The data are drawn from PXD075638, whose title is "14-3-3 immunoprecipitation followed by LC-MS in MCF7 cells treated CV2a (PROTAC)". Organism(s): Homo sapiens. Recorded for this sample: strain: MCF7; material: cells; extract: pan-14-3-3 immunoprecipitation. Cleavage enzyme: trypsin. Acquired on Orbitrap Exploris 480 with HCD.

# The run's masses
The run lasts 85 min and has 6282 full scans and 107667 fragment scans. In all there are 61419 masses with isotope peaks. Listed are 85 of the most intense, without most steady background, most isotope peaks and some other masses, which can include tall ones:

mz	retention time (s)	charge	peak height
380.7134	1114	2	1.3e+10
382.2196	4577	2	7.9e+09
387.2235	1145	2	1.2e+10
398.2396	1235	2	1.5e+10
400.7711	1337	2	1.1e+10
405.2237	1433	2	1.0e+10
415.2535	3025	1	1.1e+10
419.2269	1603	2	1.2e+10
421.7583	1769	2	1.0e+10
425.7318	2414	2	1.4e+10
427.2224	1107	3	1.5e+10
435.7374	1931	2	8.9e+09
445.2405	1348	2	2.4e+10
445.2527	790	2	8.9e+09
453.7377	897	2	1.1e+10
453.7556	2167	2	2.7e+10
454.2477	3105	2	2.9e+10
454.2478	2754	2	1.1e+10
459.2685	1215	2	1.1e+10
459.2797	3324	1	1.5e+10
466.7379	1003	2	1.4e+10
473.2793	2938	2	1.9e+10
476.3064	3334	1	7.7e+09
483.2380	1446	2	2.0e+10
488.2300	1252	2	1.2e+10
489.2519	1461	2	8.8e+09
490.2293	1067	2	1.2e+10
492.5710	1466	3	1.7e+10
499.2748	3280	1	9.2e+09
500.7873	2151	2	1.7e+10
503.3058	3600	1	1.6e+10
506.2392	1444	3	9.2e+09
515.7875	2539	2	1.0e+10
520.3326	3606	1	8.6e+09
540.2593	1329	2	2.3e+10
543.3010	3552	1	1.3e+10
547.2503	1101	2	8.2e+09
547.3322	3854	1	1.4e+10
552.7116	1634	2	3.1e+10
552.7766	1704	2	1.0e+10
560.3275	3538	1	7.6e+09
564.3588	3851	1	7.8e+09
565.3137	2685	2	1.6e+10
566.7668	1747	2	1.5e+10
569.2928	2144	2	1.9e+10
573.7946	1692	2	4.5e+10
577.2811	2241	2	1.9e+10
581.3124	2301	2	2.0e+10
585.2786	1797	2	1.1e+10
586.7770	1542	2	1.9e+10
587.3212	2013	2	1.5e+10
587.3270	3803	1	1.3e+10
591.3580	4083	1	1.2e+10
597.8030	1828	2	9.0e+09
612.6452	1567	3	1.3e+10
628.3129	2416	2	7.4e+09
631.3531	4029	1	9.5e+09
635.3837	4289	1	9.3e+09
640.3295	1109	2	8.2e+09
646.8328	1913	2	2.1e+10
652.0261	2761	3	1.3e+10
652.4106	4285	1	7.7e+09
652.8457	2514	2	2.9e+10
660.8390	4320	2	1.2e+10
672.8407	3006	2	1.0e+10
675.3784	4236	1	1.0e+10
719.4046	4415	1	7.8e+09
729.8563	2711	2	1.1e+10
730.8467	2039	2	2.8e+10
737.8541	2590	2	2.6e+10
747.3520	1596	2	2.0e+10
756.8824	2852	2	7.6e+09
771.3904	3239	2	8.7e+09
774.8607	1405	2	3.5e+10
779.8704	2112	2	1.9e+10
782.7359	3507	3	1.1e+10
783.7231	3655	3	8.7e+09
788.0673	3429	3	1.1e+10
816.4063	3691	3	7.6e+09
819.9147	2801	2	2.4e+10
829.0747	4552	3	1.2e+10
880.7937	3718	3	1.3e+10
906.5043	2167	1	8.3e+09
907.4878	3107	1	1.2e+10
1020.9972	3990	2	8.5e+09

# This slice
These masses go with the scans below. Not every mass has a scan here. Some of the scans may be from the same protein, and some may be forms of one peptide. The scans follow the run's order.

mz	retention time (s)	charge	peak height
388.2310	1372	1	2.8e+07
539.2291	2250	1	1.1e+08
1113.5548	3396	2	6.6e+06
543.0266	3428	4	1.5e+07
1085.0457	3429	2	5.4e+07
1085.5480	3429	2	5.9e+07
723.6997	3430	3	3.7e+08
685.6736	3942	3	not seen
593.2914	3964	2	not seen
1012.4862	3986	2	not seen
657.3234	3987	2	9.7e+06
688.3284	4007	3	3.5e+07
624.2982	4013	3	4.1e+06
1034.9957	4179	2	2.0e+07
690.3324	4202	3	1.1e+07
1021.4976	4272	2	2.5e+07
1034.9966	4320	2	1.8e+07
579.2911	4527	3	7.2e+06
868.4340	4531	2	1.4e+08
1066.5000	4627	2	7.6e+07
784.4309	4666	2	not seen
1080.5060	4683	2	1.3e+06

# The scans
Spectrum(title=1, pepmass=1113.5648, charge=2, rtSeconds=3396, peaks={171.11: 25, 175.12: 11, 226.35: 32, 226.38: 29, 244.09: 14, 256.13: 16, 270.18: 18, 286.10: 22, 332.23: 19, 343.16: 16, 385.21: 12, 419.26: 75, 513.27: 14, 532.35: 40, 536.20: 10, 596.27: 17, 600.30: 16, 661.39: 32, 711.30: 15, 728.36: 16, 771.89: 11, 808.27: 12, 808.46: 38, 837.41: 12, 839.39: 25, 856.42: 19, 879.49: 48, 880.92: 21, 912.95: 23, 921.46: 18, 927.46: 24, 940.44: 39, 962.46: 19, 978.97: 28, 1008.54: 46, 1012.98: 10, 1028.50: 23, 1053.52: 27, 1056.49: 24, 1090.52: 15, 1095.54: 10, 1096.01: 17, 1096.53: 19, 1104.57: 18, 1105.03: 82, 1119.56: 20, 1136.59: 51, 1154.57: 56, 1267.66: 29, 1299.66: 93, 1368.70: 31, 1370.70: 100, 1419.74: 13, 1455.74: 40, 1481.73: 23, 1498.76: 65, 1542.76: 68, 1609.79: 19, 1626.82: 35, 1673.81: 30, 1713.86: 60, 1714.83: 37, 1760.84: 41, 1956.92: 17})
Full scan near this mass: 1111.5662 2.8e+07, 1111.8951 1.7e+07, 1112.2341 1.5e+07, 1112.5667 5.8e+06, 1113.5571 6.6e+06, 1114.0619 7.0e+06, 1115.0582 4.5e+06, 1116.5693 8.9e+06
Rank 1: GIVDQSQQAYQEAFEISK[+57.0215]K
Assignment confidence: 0.40
Ions assigned: 171.11 is b2; 244.09 is DQ internal; 270.18 is b3; 332.23 is y2; 343.16 is VDQ internal; 385.21 is b4; 419.26 is y3; 513.27 is b5; 532.35 is y4; 600.30 is b6; 661.39 is y5; 728.36 is b7; 808.46 is y6; 839.39 is b8-NH3; 856.42 is b8; 879.49 is y7; 912.95 is y15-NH3(2+); 921.46 is y15(2+); 927.46 is b9; 978.97 is y16(2+); 1008.54 is y8; 1028.50 is y17(2+); 1090.52 is b10; 1104.57 is parent-H2O(2+); 1119.56 is y9-NH3; 1136.59 is y9; 1299.66 is y10; 1370.70 is y11; 1481.73 is y12-NH3; 1498.76 is y12; 1609.79 is y13-NH3; 1626.82 is y13; 1713.86 is y14; 1956.92 is y16

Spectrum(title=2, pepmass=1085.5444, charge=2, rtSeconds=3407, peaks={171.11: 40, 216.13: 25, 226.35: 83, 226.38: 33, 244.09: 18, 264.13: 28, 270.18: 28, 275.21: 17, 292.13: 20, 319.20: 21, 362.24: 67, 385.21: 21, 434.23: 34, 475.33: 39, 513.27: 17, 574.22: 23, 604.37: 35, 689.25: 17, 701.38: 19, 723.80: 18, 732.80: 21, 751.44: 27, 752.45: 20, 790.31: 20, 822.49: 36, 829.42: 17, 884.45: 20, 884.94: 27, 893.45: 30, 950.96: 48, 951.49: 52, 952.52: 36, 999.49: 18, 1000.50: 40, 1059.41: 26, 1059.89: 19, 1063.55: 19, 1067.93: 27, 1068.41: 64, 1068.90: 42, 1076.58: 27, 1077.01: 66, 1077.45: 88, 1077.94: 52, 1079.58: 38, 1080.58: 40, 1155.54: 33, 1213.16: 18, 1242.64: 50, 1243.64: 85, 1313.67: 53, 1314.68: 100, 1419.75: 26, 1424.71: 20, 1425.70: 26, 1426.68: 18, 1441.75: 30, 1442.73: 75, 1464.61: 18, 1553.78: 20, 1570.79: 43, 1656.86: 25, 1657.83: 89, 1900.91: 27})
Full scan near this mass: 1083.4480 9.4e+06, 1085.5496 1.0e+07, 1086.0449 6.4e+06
Rank 1: GIVDQSQQAYQ[+0.9840]EAFEISKK
Assignment confidence: 0.30
Ions assigned: 171.11 is b2; 216.13 is SK internal; 244.09 is DQ internal; 270.18 is b3; 275.21 is y2; 362.24 is y3; 385.21 is b4; 475.33 is y4; 513.27 is b5; 604.37 is y5; 751.44 is y6; 822.49 is y7; 829.42 is y14(2+); 884.45 is y15-H2O(2+); 884.94 is y15-NH3(2+); 893.45 is y15(2+); 950.96 is y16(2+); 1000.50 is y17(2+); 1063.55 is y9-NH3; 1077.01 is parent-NH3(2+); 1080.58 is y9; 1243.64 is y10; 1314.68 is y11; 1424.71 is y12-H2O; 1425.70 is y12-NH3; 1442.73 is y12; 1553.78 is y13-NH3; 1570.79 is y13; 1657.83 is y14; 1900.91 is y16

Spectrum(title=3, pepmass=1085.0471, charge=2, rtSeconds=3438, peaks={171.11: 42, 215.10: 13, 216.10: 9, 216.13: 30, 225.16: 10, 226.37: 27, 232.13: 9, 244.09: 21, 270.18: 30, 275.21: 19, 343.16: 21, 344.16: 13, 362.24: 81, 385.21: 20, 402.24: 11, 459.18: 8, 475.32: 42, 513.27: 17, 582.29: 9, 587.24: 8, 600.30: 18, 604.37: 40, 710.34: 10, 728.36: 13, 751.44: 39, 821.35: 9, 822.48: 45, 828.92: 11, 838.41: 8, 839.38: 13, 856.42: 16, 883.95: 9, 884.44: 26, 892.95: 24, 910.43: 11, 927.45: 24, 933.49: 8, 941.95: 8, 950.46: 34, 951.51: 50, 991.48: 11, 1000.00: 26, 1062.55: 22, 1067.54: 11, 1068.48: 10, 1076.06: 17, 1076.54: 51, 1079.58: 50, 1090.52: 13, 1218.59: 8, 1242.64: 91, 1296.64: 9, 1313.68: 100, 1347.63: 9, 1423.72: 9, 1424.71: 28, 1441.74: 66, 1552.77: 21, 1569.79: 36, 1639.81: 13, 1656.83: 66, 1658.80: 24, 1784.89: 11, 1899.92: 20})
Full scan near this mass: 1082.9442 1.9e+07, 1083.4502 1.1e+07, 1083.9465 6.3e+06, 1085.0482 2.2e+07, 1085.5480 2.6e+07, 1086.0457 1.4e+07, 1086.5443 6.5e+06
Rank 1: GIVDQSQQAYQEAFEISKK
Assignment confidence: 0.99
Ions assigned: 171.11 is b2; 215.10 is VD internal; 216.10 is QS internal; 216.13 is SK internal; 244.09 is DQ internal; 270.18 is b3; 275.21 is y2; 343.16 is VDQ internal; 344.16 is QSQ internal; 362.24 is y3; 385.21 is b4; 459.18 is DQSQ internal; 475.32 is y4; 513.27 is b5; 582.29 is b6-H2O; 600.30 is b6; 604.37 is y5; 728.36 is b7; 751.44 is y6; 822.48 is y7; 828.92 is y14(2+); 838.41 is b8-H2O; 839.38 is b8-NH3; 856.42 is b8; 883.95 is y15-H2O(2+); 884.44 is y15-NH3(2+); 892.95 is y15(2+); 910.43 is b9-NH3; 927.45 is b9; 941.95 is y16-NH3(2+); 950.46 is y16(2+); 991.48 is y17-NH3(2+); 1000.00 is y17(2+); 1062.55 is y9-NH3; 1076.54 is parent-NH3(2+); 1079.58 is y9; 1090.52 is b10; 1218.59 is b11; 1242.64 is y10; 1313.68 is y11; 1347.63 is b12; 1423.72 is y12-H2O; 1424.71 is y12-NH3; 1441.74 is y12; 1552.77 is y13-NH3; 1569.79 is y13; 1639.81 is y14-NH3; 1656.83 is y14; 1784.89 is y15; 1899.92 is y16

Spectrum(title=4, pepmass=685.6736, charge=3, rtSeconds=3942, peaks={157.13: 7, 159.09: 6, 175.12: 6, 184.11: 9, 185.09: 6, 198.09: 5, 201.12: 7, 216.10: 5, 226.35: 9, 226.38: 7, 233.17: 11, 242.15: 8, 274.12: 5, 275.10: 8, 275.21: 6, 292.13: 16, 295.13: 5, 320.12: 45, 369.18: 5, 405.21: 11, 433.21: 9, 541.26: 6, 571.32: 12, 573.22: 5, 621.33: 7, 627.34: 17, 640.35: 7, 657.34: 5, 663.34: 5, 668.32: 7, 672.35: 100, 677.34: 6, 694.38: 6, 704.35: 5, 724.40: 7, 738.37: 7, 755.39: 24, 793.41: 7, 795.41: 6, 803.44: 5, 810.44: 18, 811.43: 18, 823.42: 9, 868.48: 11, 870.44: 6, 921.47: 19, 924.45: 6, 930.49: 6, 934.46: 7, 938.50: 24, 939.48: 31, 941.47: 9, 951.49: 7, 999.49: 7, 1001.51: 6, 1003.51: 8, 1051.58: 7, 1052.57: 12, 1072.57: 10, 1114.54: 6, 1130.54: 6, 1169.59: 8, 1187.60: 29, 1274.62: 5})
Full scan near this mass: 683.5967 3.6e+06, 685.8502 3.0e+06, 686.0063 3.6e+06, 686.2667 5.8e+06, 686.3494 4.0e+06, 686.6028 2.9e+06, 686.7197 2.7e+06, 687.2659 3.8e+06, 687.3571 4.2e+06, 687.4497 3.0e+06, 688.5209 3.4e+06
Rank 1: no reliable match

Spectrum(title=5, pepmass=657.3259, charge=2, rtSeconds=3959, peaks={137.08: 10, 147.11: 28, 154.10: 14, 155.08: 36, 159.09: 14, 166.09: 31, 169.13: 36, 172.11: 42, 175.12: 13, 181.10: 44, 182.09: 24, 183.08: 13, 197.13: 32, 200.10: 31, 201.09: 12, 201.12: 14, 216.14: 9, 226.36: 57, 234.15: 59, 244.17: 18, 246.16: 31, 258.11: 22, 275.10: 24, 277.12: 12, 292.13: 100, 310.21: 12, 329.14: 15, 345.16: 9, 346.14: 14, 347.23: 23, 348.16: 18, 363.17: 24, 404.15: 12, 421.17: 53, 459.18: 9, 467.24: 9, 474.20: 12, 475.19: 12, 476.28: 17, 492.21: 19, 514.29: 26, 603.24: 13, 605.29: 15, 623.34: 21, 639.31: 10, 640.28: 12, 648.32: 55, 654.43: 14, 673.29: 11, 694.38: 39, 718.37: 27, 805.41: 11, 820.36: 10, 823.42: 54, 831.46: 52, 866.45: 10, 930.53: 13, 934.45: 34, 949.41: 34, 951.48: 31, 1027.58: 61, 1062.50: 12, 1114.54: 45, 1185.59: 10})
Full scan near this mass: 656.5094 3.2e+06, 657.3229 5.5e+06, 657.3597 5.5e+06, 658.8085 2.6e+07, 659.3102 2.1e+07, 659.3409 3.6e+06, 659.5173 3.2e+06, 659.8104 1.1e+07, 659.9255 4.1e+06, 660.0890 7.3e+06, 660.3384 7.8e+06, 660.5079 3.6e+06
Rank 1: QAYQEAFEISK
Assignment confidence: 0.99
Ions assigned: 147.11 is y1; 172.11 is a2; 182.09 is b2-H2O; 183.08 is b2-NH3; 200.10 is b2; 201.09 is EA internal; 201.12 is IS internal; 216.14 is y2-H2O; 234.15 is y2; 258.11 is QE internal; 277.12 is FE internal; 292.13 is YQ internal; 329.14 is QEA internal; 345.16 is b3-H2O; 346.14 is b3-NH3; 347.23 is y3; 348.16 is EAF internal; 363.17 is b3; 421.17 is YQE internal; 467.24 is y8-H2O(2+); 474.20 is b4-NH3; 476.28 is y4; 492.21 is AYQE internal; 603.24 is b5-NH3; 623.34 is y5; 648.32 is parent-H2O(2+); 673.29 is b6-H2O; 694.38 is y6; 805.41 is y7-H2O; 820.36 is b7-H2O; 823.42 is y7; 934.45 is y8-NH3; 949.41 is b8-H2O; 951.48 is y8; 1062.50 is b9-H2O; 1114.54 is y9; 1185.59 is y10

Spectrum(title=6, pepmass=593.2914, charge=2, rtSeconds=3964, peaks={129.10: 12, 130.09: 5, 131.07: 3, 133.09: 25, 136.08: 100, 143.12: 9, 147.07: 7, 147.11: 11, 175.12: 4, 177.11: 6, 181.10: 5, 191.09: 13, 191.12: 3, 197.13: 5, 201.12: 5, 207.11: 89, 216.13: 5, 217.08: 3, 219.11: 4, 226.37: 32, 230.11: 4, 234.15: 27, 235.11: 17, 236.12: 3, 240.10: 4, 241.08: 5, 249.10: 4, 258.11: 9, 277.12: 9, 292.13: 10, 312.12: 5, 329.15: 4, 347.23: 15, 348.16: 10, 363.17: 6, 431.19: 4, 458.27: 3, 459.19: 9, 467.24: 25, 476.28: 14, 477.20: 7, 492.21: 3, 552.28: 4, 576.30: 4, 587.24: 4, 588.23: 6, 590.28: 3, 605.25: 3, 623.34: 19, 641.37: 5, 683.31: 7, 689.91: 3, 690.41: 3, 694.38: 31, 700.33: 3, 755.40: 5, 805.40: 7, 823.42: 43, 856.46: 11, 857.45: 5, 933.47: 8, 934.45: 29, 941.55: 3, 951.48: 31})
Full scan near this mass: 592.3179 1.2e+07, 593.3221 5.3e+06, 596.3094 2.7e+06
Against scan 5, the neutral mass is about 128.07 Da lighter. The peaks in common include that scan's y1, y2, y3, y4, y5, y6, y7 and y8.
Rank 1: AYQEAFEISK
Assignment confidence: 0.99
Ions assigned: 129.10 is y1-H2O; 130.09 is y1-NH3; 136.08 is imm Y; 147.11 is y1; 191.12 is AF-CO internal; 201.12 is IS internal; 207.11 is a2; 216.13 is y2-H2O; 219.11 is AF internal; 230.11 is QE-CO internal; 234.15 is y2; 235.11 is b2; 240.10 is QE-H2O internal; 258.11 is QE internal; 277.12 is FE internal; 292.13 is YQ internal; 329.15 is QEA internal; 347.23 is y3; 348.16 is EAF internal; 363.17 is b3; 467.24 is y8-H2O(2+); 476.28 is y4; 477.20 is EAFE internal; 492.21 is b4; 623.34 is y5; 694.38 is y6; 805.40 is y7-H2O; 823.42 is y7; 933.47 is y8-H2O; 934.45 is y8-NH3; 951.48 is y8

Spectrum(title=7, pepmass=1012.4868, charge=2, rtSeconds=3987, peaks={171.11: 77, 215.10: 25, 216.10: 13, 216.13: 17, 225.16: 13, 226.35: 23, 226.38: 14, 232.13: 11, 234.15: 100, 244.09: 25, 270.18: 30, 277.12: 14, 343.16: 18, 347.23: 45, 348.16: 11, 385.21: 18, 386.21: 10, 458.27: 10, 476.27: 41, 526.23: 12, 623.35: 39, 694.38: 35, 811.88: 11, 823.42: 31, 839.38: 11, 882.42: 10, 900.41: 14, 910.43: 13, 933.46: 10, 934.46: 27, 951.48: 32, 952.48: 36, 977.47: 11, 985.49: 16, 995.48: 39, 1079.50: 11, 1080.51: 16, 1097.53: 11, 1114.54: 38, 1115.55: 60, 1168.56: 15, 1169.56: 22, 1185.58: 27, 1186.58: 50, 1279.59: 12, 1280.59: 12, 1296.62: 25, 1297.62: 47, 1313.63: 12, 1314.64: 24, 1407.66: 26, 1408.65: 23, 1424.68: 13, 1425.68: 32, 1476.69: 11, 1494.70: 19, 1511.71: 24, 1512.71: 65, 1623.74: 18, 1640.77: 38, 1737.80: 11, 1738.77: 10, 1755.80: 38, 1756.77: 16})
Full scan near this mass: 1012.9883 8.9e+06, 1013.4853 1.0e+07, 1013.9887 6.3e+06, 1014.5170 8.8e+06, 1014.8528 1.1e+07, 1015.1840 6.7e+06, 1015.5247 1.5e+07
Against scan 3, this peptide measures about 145.12 Da lighter. The peaks in common include scan 3's b2, b3 and b4. Shifted by that mass: scan 3's y12 to 1296.62 (y11 here), y13 to 1424.68 (y12 here), y14 to 1511.71 (y13 here).
Rank 1: GIVDQSQQ[-17.0265]AYQEAFEISK
Assignment confidence: 0.60
Close rivals: GIVDQSQ[-17.0265]QAYQEAFEISK (prob. 0.15)
Ions assigned for the first candidate: 171.11 is b2; 215.10 is VD internal; 216.10 is QS internal; 216.13 is y2-H2O; 234.15 is y2; 244.09 is DQ internal; 270.18 is b3; 277.12 is FE internal; 343.16 is VDQ internal; 347.23 is y3; 348.16 is EAF internal; 385.21 is b4; 458.27 is y4-H2O; 476.27 is y4; 623.35 is y5; 694.38 is y6; 823.42 is y7; 839.38 is b8; 910.43 is b9; 933.46 is y8-H2O; 934.46 is y8-NH3; 951.48 is y8; 952.48 is y8 13C; 1097.53 is y9-NH3; 1114.54 is y9; 1168.56 is y10-NH3; 1185.58 is y10; 1279.59 is y11-NH3; 1280.59 is y11-NH3 13C; 1296.62 is y11; 1407.66 is y12-NH3; 1424.68 is y12; 1494.70 is y13-NH3; 1511.71 is y13

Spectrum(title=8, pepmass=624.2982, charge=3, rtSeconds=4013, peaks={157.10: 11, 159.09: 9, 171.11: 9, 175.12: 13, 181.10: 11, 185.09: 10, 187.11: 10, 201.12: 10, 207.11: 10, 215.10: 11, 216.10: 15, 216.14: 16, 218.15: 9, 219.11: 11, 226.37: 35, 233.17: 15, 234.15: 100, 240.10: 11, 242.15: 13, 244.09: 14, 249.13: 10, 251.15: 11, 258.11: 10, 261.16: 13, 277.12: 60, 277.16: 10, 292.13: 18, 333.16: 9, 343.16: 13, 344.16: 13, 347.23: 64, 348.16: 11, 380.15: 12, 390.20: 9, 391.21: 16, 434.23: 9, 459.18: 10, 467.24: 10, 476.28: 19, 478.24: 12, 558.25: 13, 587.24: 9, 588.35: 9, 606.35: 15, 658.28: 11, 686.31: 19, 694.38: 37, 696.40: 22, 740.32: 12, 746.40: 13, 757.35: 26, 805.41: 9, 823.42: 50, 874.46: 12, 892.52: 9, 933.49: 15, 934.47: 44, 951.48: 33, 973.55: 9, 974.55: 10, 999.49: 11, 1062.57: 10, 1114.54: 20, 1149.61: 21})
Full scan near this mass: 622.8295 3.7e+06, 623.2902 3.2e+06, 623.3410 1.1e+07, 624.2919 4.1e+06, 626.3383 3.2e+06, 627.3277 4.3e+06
Compared with scan 5, the neutral mass is about 557.24 Da heavier. The peaks in common include that scan's y2, y3, y4, y6, y7, y8 and y9. Shifted by that mass: that scan's b2 to 757.35 (b7 here).
Rank 1: VDQSQQAYQEAFEISK
Assignment confidence: 0.99
Ions assigned: 187.11 is a2; 201.12 is IS internal; 215.10 is b2; 216.10 is QS internal; 216.14 is y2-H2O; 219.11 is AF internal; 234.15 is y2; 240.10 is QE-H2O internal; 244.09 is DQ internal; 249.13 is FE-CO internal; 258.11 is QE internal; 277.12 is FE internal; 292.13 is YQ internal; 343.16 is b3; 344.16 is QSQ internal; 347.23 is y3; 390.20 is FEI internal; 459.18 is DQSQ internal; 467.24 is y8-H2O(2+); 476.28 is y4; 558.25 is b5; 686.31 is b6; 694.38 is y6; 740.32 is b7-NH3; 757.35 is b7; 805.41 is y7-H2O; 823.42 is y7; 951.48 is y8; 1114.54 is y9

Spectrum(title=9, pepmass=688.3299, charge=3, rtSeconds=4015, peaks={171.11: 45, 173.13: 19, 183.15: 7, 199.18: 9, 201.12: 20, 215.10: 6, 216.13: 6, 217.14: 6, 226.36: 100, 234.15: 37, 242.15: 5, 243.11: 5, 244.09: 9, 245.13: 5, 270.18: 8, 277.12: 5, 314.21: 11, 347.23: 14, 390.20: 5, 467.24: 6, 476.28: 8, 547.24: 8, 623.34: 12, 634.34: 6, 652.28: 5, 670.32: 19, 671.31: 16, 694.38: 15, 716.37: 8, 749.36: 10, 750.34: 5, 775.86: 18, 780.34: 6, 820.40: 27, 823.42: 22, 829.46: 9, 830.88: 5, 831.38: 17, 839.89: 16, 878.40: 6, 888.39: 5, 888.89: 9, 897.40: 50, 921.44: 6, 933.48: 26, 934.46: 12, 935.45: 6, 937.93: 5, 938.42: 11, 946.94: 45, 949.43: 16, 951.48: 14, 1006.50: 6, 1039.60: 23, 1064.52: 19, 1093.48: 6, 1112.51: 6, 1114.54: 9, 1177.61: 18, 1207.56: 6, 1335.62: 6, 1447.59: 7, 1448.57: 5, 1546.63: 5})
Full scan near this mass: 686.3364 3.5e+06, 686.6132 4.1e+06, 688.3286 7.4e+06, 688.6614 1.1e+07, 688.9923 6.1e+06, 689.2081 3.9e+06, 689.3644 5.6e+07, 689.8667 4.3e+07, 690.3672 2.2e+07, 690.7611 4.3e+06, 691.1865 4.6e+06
Rank 1: none found

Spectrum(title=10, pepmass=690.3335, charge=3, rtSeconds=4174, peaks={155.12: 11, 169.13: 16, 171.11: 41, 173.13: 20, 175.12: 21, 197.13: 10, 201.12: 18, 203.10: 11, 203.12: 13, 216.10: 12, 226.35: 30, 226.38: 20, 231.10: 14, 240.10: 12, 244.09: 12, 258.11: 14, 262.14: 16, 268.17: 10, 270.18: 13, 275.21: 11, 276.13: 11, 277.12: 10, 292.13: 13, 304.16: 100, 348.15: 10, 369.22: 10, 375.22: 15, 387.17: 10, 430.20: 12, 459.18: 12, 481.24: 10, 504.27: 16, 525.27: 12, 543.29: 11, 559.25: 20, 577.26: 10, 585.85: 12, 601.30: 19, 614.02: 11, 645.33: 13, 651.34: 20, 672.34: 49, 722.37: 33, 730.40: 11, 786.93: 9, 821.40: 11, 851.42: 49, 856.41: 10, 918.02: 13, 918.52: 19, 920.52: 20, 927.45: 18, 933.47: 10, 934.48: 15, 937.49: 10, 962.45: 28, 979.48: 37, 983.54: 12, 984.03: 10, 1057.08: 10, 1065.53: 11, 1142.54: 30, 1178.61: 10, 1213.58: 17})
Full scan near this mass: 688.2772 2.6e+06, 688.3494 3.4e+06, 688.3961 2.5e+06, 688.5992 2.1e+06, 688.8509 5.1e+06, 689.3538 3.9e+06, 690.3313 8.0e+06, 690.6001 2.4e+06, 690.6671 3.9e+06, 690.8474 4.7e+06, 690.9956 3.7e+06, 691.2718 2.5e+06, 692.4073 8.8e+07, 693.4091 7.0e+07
Against scan 3, the neutral mass is about 100.10 Da lighter. Recurring here: that scan's b2, b3, b8 and b9. Moved by the same mass: scan 3's y3 to 262.14 (y2 here), y4 to 375.22 (y3 here), y5 to 504.27 (y4 here), y6 to 651.34 (y5 here), y7 to 722.37 (y6 here).
Rank 1: GIVDQSQQAYQEAFEIS[+27.9949]K
Assignment confidence: 0.90
Ions assigned: 171.11 is b2; 262.14 is y2; 270.18 is b3; 348.15 is EAF internal; 375.22 is y3; 430.20 is VDQS internal; 459.18 is DQSQ internal; 481.24 is y8-H2O(2+); 504.27 is y4; 651.34 is y5; 722.37 is y6; 851.42 is y7; 856.41 is b8; 927.45 is b9; 962.45 is y8-NH3; 979.48 is y8; 1142.54 is y9; 1213.58 is y10

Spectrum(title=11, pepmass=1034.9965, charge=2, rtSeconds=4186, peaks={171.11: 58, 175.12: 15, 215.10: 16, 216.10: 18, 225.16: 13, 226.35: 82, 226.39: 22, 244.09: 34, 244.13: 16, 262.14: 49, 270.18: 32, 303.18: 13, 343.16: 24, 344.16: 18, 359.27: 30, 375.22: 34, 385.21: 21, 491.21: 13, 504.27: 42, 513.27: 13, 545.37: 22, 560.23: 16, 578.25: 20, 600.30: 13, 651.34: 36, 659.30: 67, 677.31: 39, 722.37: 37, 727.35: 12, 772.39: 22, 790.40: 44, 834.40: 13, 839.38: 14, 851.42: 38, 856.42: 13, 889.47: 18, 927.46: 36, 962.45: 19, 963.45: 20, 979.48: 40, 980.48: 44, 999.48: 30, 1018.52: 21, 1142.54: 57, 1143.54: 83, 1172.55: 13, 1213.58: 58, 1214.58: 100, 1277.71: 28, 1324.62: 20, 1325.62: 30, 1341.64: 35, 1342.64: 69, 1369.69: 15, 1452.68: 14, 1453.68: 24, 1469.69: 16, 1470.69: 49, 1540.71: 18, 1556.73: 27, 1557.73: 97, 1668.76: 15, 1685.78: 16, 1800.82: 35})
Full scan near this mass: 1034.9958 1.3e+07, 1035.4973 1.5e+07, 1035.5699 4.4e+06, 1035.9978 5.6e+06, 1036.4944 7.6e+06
The same neutral mass as scan 10, in a different charge state and at about the same time. Recurring here: scan 10's y3, y4, y5, y6, y7, y8, y9 and y10.
Rank 1: GIVDQSQQAYQEAFEIS[+27.9949]K
Assignment confidence: 0.90
Ions assigned: 171.11 is b2; 244.13 is y2-H2O; 262.14 is y2; 270.18 is b3; 343.16 is VDQ internal; 344.16 is QSQ internal; 375.22 is y3; 385.21 is b4; 504.27 is y4; 513.27 is b5; 600.30 is b6; 651.34 is y5; 722.37 is y6; 839.38 is b8-NH3; 851.42 is y7; 856.42 is b8; 927.46 is b9; 962.45 is y8-NH3; 963.45 is y8-NH3 13C; 979.48 is y8; 980.48 is y8 13C; 1142.54 is y9; 1213.58 is y10; 1341.64 is y11; 1469.69 is y12; 1556.73 is y13

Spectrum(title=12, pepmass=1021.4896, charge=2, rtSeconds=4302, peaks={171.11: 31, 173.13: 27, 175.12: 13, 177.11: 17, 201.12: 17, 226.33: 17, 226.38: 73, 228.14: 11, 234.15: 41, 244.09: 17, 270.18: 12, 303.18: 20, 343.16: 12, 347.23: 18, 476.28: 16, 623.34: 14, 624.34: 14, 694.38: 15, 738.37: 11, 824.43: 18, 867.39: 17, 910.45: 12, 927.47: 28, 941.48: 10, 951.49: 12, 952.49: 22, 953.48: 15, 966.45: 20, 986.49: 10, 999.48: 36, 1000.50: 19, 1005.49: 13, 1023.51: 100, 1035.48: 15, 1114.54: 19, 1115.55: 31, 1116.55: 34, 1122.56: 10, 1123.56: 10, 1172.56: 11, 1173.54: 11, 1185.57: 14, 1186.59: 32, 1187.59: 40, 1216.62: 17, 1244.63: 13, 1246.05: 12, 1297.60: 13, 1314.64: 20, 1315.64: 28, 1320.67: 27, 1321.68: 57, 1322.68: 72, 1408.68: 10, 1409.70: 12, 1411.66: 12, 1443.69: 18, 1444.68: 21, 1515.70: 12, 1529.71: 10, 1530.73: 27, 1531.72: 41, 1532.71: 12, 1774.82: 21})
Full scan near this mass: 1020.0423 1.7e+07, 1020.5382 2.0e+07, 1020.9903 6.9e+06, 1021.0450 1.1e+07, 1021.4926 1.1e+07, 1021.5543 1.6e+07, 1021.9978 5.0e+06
Against scan 11, the neutral mass is about 27.01 Da lighter. Shared peaks include scan 11's b2 and b3. Moved by the same mass: scan 11's y11 to 1314.64, y13 to 1529.71.
Rank 1: GIVDQSQQ[+0.9840]AYQEAFEISK
Assignment confidence: 0.65
Close rivals: GIVDQSQQAYQ[+0.9840]EAFEISK (prob. 0.25)
Ions assigned for the first candidate: 171.11 is b2; 234.15 is y2; 270.18 is b3; 347.23 is y3; 476.28 is y4; 623.34 is y5; 694.38 is y6; 951.49 is y8; 1114.54 is y9; 1185.57 is y10; 1297.60 is y11-NH3; 1314.64 is y11; 1315.64 is y11 13C; 1529.71 is y13

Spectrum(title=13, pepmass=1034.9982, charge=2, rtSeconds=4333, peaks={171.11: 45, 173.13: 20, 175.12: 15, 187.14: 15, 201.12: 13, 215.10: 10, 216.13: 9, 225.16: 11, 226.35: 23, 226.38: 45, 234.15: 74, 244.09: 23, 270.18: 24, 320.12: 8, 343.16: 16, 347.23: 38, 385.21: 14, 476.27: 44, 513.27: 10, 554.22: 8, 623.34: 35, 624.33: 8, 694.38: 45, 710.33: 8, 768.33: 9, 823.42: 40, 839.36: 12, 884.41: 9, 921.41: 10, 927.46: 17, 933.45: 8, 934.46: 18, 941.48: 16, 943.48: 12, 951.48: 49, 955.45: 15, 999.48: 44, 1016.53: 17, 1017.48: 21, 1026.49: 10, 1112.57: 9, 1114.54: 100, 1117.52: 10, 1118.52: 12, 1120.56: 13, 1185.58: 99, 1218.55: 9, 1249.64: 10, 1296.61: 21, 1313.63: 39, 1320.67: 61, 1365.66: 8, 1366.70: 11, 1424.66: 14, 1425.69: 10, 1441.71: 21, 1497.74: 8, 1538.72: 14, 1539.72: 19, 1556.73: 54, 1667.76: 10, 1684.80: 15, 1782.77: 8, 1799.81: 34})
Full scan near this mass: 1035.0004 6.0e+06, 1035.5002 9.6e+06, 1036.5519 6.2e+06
The same precursor as scan 11, but 2 min later. A modification may sit on another residue here, which would move the fragments between the two sites. The peaks in common include that scan's b2, b3, b4, b5 and y13.
Rank 1: GIVDQS[+27.9949]QQAYQEAFEISK
Assignment confidence: 0.90
Ions assigned: 171.11 is b2; 173.13 is IS-CO internal; 201.12 is IS internal; 215.10 is VD internal; 216.13 is y2-H2O; 234.15 is y2; 244.09 is DQ internal; 270.18 is b3; 343.16 is VDQ internal; 347.23 is y3; 385.21 is b4; 476.27 is y4; 513.27 is b5; 623.34 is y5; 694.38 is y6; 823.42 is y7; 884.41 is b8; 927.46 is a9; 934.46 is y8-NH3; 951.48 is y8; 955.45 is b9; 1026.49 is parent-NH3(2+); 1114.54 is y9; 1118.52 is b10; 1185.58 is y10; 1296.61 is y11-NH3; 1313.63 is y11; 1424.66 is y12-NH3; 1441.71 is y12; 1538.72 is y13-H2O; 1539.72 is y13-NH3; 1556.73 is y13; 1667.76 is y14-NH3; 1684.80 is y14; 1782.77 is y15-NH3; 1799.81 is y15

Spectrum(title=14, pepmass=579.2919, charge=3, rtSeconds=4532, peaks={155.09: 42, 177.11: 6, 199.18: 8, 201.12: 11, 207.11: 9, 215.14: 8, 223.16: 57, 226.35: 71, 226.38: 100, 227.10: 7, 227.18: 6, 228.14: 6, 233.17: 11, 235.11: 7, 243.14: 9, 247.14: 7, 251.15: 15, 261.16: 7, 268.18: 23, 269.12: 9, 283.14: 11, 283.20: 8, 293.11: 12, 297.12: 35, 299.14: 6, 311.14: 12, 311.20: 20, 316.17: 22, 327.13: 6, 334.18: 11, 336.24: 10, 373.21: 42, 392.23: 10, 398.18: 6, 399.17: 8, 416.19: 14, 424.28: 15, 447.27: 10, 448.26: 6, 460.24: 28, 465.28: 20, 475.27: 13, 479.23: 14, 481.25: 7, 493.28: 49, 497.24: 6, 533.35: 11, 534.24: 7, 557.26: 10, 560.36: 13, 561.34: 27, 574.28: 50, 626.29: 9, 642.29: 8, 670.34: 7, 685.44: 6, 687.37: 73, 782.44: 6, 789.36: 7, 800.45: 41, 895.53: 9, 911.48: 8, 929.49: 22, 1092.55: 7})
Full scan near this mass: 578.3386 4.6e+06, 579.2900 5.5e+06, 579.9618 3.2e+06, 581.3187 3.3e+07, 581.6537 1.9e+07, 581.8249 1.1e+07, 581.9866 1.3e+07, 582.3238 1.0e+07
Rank 1: FSVFYYEILNSPEK
Assignment confidence: 0.99
Ions assigned: 207.11 is a2; 235.11 is b2; 316.17 is b3-H2O; 334.18 is b3; 373.21 is y3; 460.24 is y4; 497.24 is SVFY internal; 557.26 is y5-NH3; 574.28 is y5; 626.29 is b5-H2O; 670.34 is y6-NH3; 687.37 is y6; 782.44 is y7-H2O; 789.36 is b6-H2O; 800.45 is y7; 911.48 is y8-H2O; 929.49 is y8; 1092.55 is y9

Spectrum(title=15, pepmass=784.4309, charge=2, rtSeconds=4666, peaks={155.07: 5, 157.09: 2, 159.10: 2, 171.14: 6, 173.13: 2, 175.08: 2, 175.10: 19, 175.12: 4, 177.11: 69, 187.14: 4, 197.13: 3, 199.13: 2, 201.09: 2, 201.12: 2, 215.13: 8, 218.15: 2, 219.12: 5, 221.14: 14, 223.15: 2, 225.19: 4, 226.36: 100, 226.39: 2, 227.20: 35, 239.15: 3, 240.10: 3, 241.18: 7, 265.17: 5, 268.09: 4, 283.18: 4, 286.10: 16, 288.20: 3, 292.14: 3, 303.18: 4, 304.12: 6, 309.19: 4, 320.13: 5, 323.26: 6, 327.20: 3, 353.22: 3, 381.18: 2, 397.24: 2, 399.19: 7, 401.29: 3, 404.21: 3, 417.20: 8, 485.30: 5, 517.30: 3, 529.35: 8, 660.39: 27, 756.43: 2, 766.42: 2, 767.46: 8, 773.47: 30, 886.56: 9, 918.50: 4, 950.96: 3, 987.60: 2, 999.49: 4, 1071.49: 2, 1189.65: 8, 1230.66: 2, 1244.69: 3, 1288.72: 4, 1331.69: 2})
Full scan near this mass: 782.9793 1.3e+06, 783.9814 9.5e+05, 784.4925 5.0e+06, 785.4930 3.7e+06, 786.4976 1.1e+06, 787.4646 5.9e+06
Rank 1: SYKDSTLIMQLLR
Assignment confidence: 0.99
Ions assigned: 175.12 is y1; 288.20 is y2; 401.29 is y3; 485.30 is y8-H2O(2+); 529.35 is y4; 660.39 is y5; 773.47 is y6; 886.56 is y7; 987.60 is y8; 1189.65 is y10

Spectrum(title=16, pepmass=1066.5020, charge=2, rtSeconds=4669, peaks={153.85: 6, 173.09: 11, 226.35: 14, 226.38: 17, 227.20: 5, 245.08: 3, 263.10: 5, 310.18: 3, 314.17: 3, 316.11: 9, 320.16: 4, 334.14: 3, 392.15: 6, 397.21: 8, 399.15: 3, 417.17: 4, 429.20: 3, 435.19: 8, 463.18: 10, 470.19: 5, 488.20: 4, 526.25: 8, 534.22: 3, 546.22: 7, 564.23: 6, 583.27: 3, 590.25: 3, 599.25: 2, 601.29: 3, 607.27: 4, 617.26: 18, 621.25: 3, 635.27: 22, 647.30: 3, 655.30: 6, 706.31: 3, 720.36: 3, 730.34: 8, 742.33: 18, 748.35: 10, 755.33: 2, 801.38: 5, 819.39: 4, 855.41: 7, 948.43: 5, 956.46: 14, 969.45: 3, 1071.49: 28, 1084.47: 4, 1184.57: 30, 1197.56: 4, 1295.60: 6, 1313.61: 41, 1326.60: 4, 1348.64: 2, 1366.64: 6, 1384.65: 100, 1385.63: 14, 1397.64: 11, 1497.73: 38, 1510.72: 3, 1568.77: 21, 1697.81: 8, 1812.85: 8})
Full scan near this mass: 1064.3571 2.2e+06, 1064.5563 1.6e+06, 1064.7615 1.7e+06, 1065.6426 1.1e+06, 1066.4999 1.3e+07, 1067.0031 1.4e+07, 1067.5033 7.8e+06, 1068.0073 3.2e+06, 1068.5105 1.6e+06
Rank 1: TAFDEAIAELDTLSEESYK
Assignment confidence: 0.99
Ions assigned: 173.09 is b2; 245.08 is DE internal; 263.10 is FD internal; 310.18 is y2; 314.17 is EAI internal; 316.11 is DEA internal; 320.16 is b3; 334.14 is AFD internal; 392.15 is FDE internal; 397.21 is y3; 429.20 is DEAI internal; 435.19 is b4; 463.18 is AFDE internal; 526.25 is y4; 546.22 is b5-H2O; 564.23 is b5; 607.27 is a6; 617.26 is b6-H2O; 635.27 is b6; 655.30 is y5; 720.36 is a7; 730.34 is b7-H2O; 742.33 is y6; 748.35 is b7; 801.38 is b8-H2O; 819.39 is b8; 855.41 is y7; 948.43 is b9; 956.46 is y8; 1071.49 is y9; 1184.57 is y10; 1295.60 is y11-H2O; 1313.61 is y11; 1366.64 is y12-H2O; 1384.65 is y12; 1497.73 is y13; 1568.77 is y14; 1697.81 is y15; 1812.85 is y16

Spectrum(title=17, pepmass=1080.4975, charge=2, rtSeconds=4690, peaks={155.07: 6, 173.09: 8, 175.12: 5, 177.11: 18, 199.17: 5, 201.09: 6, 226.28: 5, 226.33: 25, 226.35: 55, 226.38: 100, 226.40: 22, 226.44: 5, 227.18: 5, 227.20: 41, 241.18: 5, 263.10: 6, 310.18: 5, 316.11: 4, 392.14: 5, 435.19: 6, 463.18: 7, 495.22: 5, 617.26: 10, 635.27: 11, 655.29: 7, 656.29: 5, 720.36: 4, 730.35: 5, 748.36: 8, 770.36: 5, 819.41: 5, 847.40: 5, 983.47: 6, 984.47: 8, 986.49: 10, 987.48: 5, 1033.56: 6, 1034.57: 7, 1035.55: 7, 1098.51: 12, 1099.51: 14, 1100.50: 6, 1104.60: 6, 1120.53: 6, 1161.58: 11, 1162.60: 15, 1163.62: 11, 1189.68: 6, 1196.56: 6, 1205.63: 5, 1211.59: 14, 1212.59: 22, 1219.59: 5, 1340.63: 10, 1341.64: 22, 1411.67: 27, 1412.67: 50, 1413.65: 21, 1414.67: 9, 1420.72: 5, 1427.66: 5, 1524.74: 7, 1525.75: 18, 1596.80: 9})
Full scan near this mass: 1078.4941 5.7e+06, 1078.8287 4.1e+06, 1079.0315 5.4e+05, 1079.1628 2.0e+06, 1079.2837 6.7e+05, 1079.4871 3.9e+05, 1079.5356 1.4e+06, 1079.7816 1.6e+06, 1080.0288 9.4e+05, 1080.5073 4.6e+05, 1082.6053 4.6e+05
Rank 1: TAFDEAIAELDTLNEESYK at M+1
Assignment confidence: 0.75
Close rivals: TAFDEAIAELDTLS[+27.9949]EESYK (prob. 0.10); TAFDEAIAELDT[+27.9949]LSEESYK (prob. 0.05)
Ions assigned for the first candidate: 173.09 is b2; 310.18 is y2; 435.19 is b4; 617.26 is b6-H2O; 635.27 is b6; 655.29 is y5; 720.36 is a7; 730.35 is b7-H2O; 748.36 is b7; 819.41 is b8; 983.47 is y8; 984.47 is y8 13C; 1098.51 is y9; 1099.51 is y9 13C; 1211.59 is y10; 1212.59 is y10 13C; 1340.63 is y11; 1341.64 is y11 13C; 1411.67 is y12; 1412.67 is y12 13C; 1524.74 is y13; 1525.75 is y13 13C

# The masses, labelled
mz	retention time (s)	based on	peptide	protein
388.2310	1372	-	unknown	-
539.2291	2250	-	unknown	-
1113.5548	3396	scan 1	GIVDQSQQAYQEAFEISK[+57.0215]K (only a guess)	YWHAZ, if the peptide is right
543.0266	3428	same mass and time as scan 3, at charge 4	GIVDQSQQAYQEAFEISKK	YWHAZ
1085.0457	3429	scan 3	GIVDQSQQAYQEAFEISKK	YWHAZ
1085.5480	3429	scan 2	GIVDQSQQAYQ[+0.9840]EAFEISKK (only a guess)	YWHAZ, if the peptide is right
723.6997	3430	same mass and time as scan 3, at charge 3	GIVDQSQQAYQEAFEISKK	YWHAZ
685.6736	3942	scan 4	unknown	-
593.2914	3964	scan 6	AYQEAFEISK	YWHAZ (or a close relative)
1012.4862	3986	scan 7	GIVDQSQQ[-17.0265]AYQEAFEISK (uncertain)	YWHAZ, if the peptide is right
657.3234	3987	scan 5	QAYQEAFEISK	YWHAZ (or a close relative)
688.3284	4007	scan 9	unknown	-
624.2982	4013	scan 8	VDQSQQAYQEAFEISK	YWHAZ
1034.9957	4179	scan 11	GIVDQSQQAYQEAFEIS[+27.9949]K	YWHAZ
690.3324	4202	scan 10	GIVDQSQQAYQEAFEIS[+27.9949]K	YWHAZ
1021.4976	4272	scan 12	GIVDQSQQ[+0.9840]AYQEAFEISK (site uncertain)	YWHAZ
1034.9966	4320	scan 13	GIVDQS[+27.9949]QQAYQEAFEISK	YWHAZ
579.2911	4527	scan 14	FSVFYYEILNSPEK	YWHAZ (or a close relative)
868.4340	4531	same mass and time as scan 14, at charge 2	FSVFYYEILNSPEK	YWHAZ (or a close relative)
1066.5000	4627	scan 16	TAFDEAIAELDTLSEESYK	YWHAZ
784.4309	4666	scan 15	SYKDSTLIMQLLR	YWHAZ (or a close relative)
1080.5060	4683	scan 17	TAFDEAIAELDTLNEESYK at M+1 (uncertain)	YWHAB, if the peptide is right

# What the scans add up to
- Scans 3, 5, 6, 8, 10, 11, 12, 13, 14, 15 and 16: 8 peptides of 14-3-3 protein zeta/delta (YWHAZ, P63104). These scans cover residues 140-158, 174-187 and 194-222 of its 245 residues. 4 of the peptides could also come from a close relative. Scans 1, 2 and 7 may belong here too.